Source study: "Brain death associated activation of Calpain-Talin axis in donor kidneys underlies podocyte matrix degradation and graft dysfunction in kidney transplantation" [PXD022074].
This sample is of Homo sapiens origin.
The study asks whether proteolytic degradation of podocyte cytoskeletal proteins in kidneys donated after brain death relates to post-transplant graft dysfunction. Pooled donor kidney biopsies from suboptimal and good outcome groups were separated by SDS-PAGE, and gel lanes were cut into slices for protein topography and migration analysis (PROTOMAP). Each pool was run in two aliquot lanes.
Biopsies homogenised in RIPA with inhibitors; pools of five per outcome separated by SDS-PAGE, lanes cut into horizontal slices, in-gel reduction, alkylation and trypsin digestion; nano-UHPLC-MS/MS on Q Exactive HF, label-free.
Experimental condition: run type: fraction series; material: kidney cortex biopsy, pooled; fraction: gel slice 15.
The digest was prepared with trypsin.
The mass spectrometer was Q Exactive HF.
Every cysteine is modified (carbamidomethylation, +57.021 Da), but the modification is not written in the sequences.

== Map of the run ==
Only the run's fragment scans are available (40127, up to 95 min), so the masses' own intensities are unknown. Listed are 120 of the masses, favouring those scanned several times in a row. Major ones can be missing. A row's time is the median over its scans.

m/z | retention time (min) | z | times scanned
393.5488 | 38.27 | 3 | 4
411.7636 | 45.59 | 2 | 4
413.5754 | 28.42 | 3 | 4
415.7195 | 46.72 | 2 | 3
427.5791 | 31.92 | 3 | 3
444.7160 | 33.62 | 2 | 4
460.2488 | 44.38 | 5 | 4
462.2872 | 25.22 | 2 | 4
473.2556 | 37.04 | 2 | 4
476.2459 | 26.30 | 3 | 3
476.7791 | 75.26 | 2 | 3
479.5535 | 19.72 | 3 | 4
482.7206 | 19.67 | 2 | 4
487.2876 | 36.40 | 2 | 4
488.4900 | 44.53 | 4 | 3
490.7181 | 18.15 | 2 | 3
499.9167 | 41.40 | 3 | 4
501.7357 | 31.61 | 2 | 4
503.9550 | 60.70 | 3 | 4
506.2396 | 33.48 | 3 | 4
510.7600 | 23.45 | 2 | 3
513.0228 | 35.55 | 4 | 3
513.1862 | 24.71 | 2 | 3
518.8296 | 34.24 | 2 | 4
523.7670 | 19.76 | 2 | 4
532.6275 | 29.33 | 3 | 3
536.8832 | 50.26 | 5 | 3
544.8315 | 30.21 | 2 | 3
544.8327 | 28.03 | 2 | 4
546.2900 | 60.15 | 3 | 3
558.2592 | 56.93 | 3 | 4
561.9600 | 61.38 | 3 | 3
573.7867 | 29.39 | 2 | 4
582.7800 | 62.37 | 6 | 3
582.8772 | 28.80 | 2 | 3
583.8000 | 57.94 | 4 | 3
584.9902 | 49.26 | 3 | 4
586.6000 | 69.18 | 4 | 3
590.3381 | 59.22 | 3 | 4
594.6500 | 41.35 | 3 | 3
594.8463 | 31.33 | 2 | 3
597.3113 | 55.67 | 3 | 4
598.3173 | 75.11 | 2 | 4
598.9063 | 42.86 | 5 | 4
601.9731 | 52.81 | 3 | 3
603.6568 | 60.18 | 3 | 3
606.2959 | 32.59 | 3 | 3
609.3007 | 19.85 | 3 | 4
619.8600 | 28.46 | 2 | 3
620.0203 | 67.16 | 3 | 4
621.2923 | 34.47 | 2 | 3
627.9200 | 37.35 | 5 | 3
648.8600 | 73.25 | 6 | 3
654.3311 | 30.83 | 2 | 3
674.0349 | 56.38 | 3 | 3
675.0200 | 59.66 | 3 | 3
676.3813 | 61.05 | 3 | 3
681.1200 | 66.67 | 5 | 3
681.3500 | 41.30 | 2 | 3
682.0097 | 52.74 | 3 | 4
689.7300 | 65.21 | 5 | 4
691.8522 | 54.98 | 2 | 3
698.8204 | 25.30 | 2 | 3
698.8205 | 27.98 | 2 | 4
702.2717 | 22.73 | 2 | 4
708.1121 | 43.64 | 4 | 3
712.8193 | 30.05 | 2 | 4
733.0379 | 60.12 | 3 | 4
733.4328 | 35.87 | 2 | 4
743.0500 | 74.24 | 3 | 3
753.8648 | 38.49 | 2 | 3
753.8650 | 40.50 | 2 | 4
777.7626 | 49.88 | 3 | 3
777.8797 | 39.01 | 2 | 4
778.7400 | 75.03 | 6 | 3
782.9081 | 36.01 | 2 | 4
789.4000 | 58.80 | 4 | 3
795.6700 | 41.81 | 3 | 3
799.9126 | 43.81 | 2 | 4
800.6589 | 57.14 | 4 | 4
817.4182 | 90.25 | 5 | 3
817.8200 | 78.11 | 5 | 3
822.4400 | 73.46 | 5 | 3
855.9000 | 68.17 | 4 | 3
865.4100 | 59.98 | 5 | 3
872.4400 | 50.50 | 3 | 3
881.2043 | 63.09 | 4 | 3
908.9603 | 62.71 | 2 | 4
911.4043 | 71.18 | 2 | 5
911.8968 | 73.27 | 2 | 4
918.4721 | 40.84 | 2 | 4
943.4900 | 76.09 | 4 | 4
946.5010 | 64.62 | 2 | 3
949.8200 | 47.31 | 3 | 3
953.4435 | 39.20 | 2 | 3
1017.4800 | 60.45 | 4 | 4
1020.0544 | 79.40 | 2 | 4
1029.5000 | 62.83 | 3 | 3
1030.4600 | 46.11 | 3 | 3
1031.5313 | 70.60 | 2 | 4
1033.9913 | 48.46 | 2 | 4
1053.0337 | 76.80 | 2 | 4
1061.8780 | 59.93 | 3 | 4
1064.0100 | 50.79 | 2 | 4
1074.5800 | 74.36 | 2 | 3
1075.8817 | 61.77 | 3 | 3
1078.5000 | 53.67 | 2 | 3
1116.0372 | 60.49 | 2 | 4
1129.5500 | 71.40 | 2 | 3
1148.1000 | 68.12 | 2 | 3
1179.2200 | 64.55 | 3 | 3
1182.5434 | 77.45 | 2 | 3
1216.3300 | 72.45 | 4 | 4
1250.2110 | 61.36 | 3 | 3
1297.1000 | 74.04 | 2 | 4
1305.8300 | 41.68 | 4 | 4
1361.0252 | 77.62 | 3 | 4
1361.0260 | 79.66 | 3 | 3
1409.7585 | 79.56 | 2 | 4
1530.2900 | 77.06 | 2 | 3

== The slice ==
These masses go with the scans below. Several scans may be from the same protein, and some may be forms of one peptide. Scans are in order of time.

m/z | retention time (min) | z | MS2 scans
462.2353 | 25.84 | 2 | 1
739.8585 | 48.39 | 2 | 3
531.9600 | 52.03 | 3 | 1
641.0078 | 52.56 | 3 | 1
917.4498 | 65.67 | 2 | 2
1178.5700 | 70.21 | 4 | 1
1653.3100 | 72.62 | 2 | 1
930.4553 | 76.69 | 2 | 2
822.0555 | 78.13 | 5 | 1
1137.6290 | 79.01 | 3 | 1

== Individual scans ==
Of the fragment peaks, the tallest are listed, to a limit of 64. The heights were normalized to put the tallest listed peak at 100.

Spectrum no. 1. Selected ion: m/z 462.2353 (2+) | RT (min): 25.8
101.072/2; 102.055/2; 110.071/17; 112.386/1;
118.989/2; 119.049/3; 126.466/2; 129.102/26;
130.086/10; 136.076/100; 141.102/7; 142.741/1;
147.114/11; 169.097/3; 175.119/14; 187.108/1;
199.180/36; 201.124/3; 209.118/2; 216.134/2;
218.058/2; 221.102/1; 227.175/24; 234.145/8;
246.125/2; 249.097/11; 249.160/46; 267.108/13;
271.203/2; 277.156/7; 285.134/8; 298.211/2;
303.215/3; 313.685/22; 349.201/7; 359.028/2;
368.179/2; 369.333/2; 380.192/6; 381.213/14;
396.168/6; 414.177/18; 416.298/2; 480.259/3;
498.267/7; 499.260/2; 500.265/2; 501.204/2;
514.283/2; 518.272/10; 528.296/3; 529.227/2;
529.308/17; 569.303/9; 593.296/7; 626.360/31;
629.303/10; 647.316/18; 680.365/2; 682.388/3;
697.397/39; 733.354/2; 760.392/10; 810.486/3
Suggested sequence: YIEHFSK
Posterior probability: 99%
From: [Pyruvate dehydrogenase (acetyl-transferring)] kinase isozyme 2, mitochondrial (PDK2, Q15119)
Fragment ions:
147.114 y1
234.145 y2
381.213 y3
518.272 y4
647.316 y5
760.392 y6
277.156 b2
129.102 y1-18
130.086 y1-17
216.134 y2-18
500.265 y4-18
629.303 y5-18
249.160 a2
249.097 EH-18 internal
267.108 EH internal
285.134 HF internal
380.192 IEH internal
396.168 EHF-18 internal
414.177 EHF internal
102.055 imm(E)
110.071 imm(H)
136.076 imm(Y)

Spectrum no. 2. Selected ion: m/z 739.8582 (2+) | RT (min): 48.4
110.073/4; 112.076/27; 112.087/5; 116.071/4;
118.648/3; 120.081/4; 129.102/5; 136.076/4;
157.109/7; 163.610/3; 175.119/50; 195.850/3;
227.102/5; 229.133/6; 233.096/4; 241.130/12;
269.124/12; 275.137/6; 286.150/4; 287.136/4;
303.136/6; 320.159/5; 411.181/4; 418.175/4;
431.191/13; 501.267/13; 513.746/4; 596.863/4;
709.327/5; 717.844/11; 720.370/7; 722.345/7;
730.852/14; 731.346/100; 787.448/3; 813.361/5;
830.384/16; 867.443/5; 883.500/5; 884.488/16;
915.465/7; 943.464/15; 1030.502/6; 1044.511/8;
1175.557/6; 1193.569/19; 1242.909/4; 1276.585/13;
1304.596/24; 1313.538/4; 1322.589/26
Suggested sequence: REYYFAITMER
Posterior probability: 99%
From: Succinate--CoA ligase [ADP-forming] subunit beta, mitochondrial (SUCLA2, Q9P2R7)
Fragment ions:
175.119 y1
720.370 y6
867.443 y7
1030.502 y8
1193.569 y9
1322.589 y10
286.150 b2
830.384 b6
943.464 b7
1044.511 b8
1175.557 b9
1304.596 b10
157.109 y1-18
287.136 y2-17
418.175 y3-17
269.124 b2-17
813.361 b6-17
915.465 a7
730.852 p-18^2+
731.346 p-17^2+
233.096 TM internal
112.087 imm(R-17)
120.081 imm(F)
136.076 imm(Y)

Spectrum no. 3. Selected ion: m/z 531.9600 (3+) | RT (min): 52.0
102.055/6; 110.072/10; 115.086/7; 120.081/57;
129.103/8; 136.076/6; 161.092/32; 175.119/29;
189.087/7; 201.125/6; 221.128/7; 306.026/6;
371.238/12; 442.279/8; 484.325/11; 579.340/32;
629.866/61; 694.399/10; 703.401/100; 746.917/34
Suggested sequence: TSFTFLRQELPVR
Posterior probability: 90%
From: [Pyruvate dehydrogenase (acetyl-transferring)] kinase isozyme 2, mitochondrial (PDK2, Q15119)
Fragment ions:
175.119 y1
371.238 y3
484.325 y4
579.340 y9^2+
629.866 y10^2+
703.401 y11^2+
746.917 y12^2+
189.087 b2
694.399 y11-18^2+
161.092 a2
102.055 imm(E)
120.081 imm(F)

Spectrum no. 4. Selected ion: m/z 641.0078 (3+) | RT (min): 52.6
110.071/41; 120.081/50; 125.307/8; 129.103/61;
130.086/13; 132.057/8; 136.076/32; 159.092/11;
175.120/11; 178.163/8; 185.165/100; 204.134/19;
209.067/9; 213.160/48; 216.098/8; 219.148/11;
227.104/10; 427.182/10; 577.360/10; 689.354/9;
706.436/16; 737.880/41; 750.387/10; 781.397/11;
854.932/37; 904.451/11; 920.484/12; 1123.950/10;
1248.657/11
Suggested sequence: IVFSPEEAKAVSSQMIGK
Posterior probability: 99%
From: Succinate--CoA ligase [ADP-forming] subunit beta, mitochondrial (SUCLA2, Q9P2R7)
Fragment ions:
204.134 y2
750.387 y7
920.484 y9
1248.657 y12
689.354 y13^2+
737.880 y14^2+
781.397 y15^2+
854.932 y16^2+
213.160 b2
129.103 y1-18
130.086 y1-17
185.165 a2
216.098 SQ internal
227.104 PE internal
427.182 PEEA internal
120.081 imm(F)

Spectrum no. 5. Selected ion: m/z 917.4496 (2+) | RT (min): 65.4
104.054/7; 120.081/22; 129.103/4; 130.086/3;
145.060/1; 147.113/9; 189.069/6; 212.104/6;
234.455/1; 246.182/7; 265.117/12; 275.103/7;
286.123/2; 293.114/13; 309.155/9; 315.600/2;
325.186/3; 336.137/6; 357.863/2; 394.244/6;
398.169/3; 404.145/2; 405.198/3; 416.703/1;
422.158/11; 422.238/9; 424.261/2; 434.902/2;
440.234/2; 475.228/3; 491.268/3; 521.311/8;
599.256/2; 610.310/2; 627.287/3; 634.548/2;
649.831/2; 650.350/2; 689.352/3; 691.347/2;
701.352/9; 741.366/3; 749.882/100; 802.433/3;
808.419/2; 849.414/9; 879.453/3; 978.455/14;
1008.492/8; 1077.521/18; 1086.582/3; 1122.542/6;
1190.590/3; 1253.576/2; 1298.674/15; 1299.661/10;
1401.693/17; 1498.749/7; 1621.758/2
Suggested sequence: MGFPPNIVESAAENMVK
Posterior probability: 99%
From: Succinate--CoA ligase [ADP-forming] subunit beta, mitochondrial (SUCLA2, Q9P2R7)
Fragment ions:
147.113 y1
246.182 y2
491.268 y4
691.347 y6
849.414 y8
978.455 y9
1077.521 y10
1190.590 y11
1401.693 y13
701.352 y13^2+
1498.749 y14
749.882 y14^2+
189.069 b2
336.137 b3
129.103 y1-18
130.086 y1-17
416.703 y8-17^2+
741.366 y14-17^2+
212.104 PN internal
309.155 PPN internal
325.186 PNI internal
422.238 PPNI internal
521.311 PPNIV internal
650.350 PPNIVE internal
104.054 imm(M)
120.081 imm(F)

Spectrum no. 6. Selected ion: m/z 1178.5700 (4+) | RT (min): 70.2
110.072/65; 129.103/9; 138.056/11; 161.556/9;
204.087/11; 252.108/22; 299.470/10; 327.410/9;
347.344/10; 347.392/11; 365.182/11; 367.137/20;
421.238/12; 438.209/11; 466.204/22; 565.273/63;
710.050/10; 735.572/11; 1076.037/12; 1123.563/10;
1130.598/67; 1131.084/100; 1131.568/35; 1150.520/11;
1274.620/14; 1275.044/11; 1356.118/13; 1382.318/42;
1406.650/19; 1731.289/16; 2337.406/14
Suggested sequence: HNDVVPTMAQGVLEYKDTYGDDPVSN(deam)QNIQYFLDRFYLSR via the M+2 peak
Posterior probability: 30%
Other possibilities: HNDVVPTMAQGVLEYKDTYGDDPVSNQN(deam)IQYFLDRFYLSR via the M+2 peak - 30%; HNDVVPTMAQGVLEYKDTYGDDPVSNQNIQ(deam)YFLDRFYLSR via the M+2 peak - 10%; HNDVVPTMAQGVLEYKDTYGDDPVSNQ(deam)NIQYFLDRFYLSR via the M+2 peak - 10%
From: [Pyruvate dehydrogenase (acetyl-transferring)] kinase isozyme 2, mitochondrial (PDK2, Q15119), if the peptide is right
Fragment ions for the first candidate:
421.238 y6^2+
1131.084 y18^2+
1274.620 y21^2+
1356.118 y22^2+
1406.650 y23^2+
1382.318 y35^3+
252.108 b2
367.137 b3
466.204 b4
565.273 b5
1150.520 b11
438.209 a4
110.072 imm(H)

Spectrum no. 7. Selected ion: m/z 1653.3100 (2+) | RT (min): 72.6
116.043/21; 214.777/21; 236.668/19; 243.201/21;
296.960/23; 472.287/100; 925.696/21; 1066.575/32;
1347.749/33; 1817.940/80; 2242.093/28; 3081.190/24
Suggested sequence: LFSYMYSTAPTPQPGTGGTPLAGFGYGLPISR via the M+1 peak
Posterior probability: 40%
Other possibilities: LFSYMYSTAPTPQ(deam)PGTGGTPLAGFGYGLPISR - 20%
From: [Pyruvate dehydrogenase (acetyl-transferring)] kinase isozyme 2, mitochondrial (PDK2, Q15119), if the peptide is right
Fragment ions for the first candidate:
472.287 y4
1066.575 y10
1347.749 y13
1817.940 y19

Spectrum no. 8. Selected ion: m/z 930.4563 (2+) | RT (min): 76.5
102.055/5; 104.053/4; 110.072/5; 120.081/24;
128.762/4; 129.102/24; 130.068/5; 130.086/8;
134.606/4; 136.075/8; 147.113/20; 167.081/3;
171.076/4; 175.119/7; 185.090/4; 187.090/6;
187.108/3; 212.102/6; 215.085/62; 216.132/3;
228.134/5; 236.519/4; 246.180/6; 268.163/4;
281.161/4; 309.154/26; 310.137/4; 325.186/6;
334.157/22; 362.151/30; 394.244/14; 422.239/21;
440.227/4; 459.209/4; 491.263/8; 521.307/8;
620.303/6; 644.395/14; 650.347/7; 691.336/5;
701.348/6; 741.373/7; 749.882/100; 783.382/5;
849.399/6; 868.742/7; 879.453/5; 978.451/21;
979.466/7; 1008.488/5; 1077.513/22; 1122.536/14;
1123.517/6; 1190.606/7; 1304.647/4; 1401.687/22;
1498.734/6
Compared with scan 5, this peptide measures about 26.01 Da heavier. Recurring here: that scan's y8, y9, y10, y11, y13, y13^2+, y14 and y14^2+. Moved by the same mass: scan 5's b2 to 215.085, b3 to 362.151.
Suggested sequence: (+26)-MGFPPNIVESAAENMVK
Posterior probability: 85%
From: Succinate--CoA ligase [ADP-forming] subunit beta, mitochondrial (SUCLA2, Q9P2R7)
Fragment ions:
147.113 y1
246.180 y2
491.263 y4
620.303 y5
691.336 y6
849.399 y8
978.451 y9
1077.513 y10
1190.606 y11
1304.647 y12
1401.687 y13
701.348 y13^2+
1498.734 y14
749.882 y14^2+
215.085 b2
362.151 b3
459.209 b4
783.382 b7
129.102 y1-18
130.086 y1-17
741.373 y14-17^2+
130.068 a1
187.090 a2
334.157 a3
212.102 PN internal
228.134 NI internal
309.154 PPN internal
325.186 PNI internal
422.239 PPNI internal
521.307 PPNIV internal
650.347 PPNIVE internal
102.055 imm(E)
104.053 imm(M)
120.081 imm(F)

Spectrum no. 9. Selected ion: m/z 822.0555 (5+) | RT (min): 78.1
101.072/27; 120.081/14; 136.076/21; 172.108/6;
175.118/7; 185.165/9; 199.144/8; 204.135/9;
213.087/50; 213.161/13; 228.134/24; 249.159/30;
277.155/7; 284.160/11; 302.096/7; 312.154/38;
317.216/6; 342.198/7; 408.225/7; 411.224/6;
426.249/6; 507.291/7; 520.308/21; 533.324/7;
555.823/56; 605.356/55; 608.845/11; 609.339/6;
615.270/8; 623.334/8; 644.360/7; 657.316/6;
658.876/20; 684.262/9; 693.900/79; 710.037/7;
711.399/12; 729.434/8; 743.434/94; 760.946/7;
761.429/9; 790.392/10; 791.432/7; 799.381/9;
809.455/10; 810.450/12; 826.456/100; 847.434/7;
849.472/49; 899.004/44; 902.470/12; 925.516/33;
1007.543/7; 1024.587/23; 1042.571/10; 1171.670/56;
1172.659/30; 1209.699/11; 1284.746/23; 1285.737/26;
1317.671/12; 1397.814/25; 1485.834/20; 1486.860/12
Suggested sequence: YLPGHKLPPNVVAVPDVVQAAEDADILIFVVPHQFIGK
Posterior probability: 90%
From: Glycerol-3-phosphate dehydrogenase [NAD(+)], cytoplasmic (GPD1, P21695)
Fragment ions:
204.135 y2
317.216 y3
826.456 y7
925.516 y8
1024.587 y9
342.198 y9^3+
1171.670 y10
1284.746 y11
1397.814 y12
277.155 b2
809.455 b7
608.845 b11^2+
693.900 b13^2+
1485.834 b14
743.434 b14^2+
849.472 b16^2+
899.004 b17^2+
249.159 a2
199.144 VV internal
213.087 PD internal
228.134 VQ internal
302.096 DAD internal
312.154 VPD internal
408.225 PPNV internal
411.224 VPDV internal
507.291 PPNVV internal
101.072 imm(Q)
120.081 imm(F)
136.076 imm(Y)

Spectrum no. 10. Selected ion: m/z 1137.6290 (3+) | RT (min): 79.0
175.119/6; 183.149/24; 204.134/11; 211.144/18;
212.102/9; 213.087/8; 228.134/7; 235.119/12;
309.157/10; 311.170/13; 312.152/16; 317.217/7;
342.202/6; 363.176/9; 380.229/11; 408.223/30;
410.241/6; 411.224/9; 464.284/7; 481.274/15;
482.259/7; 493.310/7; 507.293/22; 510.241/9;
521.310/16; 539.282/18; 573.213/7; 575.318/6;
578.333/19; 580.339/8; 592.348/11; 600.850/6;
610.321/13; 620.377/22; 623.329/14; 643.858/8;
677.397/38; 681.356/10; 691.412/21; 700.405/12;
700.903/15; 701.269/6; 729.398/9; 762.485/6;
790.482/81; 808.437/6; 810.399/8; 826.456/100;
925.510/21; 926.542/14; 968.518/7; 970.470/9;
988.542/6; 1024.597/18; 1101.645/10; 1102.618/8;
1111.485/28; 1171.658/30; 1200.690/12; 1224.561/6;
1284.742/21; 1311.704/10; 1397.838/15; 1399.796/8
Compared with scan 9, this peptide measures about 695.38 Da lighter. Shared peaks include scan 9's y2, y3, y7, y8, y9, y10, y11 and y12.
Suggested sequence: LPPNVVAVPDVVQAAEDADILIFVVPHQFIGK
Posterior probability: 99%
From: Glycerol-3-phosphate dehydrogenase [NAD(+)], cytoplasmic (GPD1, P21695)
Fragment ions:
204.134 y2
317.217 y3
464.284 y4
592.348 y5
729.398 y6
826.456 y7
925.510 y8
1024.597 y9
1171.658 y10
1284.742 y11
1397.838 y12
211.144 b2
521.310 b5
620.377 b6
691.412 b7
790.482 b8
1101.645 b11
1200.690 b12
1399.796 b14
575.318 y5-17
183.149 a2
493.310 a5
762.485 a8
212.102 PN internal
213.087 PD internal
228.134 VQ internal
235.119 PH internal
309.157 PPN internal
311.170 PNV internal
342.202 DIL internal
363.176 PHQ internal
408.223 PPNV internal
410.241 PNVV internal
411.224 VPDV internal
481.274 PNVVA internal
507.293 PPNVV internal
539.282 PDVVQ internal
578.333 PPNVVA internal
610.321 PDVVQA internal
623.329 PHQFI internal

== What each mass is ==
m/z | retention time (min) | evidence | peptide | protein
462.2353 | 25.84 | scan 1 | YIEHFSK | PDK2
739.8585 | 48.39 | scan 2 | REYYFAITMER | SUCLA2
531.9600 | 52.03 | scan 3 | TSFTFLRQELPVR | PDK2
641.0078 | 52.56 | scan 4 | IVFSPEEAKAVSSQMIGK | SUCLA2
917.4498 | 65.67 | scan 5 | MGFPPNIVESAAENMVK | SUCLA2
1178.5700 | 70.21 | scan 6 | HNDVVPTMAQGVLEYKDTYGDDPVSN(deam)QNIQYFLDRFYLSR via the M+2 peak (only a guess) | PDK2, if the peptide is right
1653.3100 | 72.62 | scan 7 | LFSYMYSTAPTPQPGTGGTPLAGFGYGLPISR via the M+1 peak (only a guess) | PDK2, if the peptide is right
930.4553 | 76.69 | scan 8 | (+26)-MGFPPNIVESAAENMVK | SUCLA2
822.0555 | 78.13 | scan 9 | YLPGHKLPPNVVAVPDVVQAAEDADILIFVVPHQFIGK | GPD1
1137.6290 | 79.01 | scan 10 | LPPNVVAVPDVVQAAEDADILIFVVPHQFIGK | GPD1

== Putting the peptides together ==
- Scans 1 and 3: 2 peptides of [Pyruvate dehydrogenase (acetyl-transferring)] kinase isozyme 2, mitochondrial (PDK2, Q15119). These scans cover residues 19-25 and 48-60 of its 407 residues. Scans 6 and 7 may belong here too.
- Scans 2, 4, 5 and 8: 3 peptides of Succinate--CoA ligase [ADP-forming] subunit beta, mitochondrial (SUCLA2, Q9P2R7). These scans cover residues 121-138, 165-175 and 226-242 of its 463 residues.
- Scans 9 and 10: 2 peptides of Glycerol-3-phosphate dehydrogenase [NAD(+)], cytoplasmic (GPD1, P21695). These scans cover residues 63-100 of its 349 residues.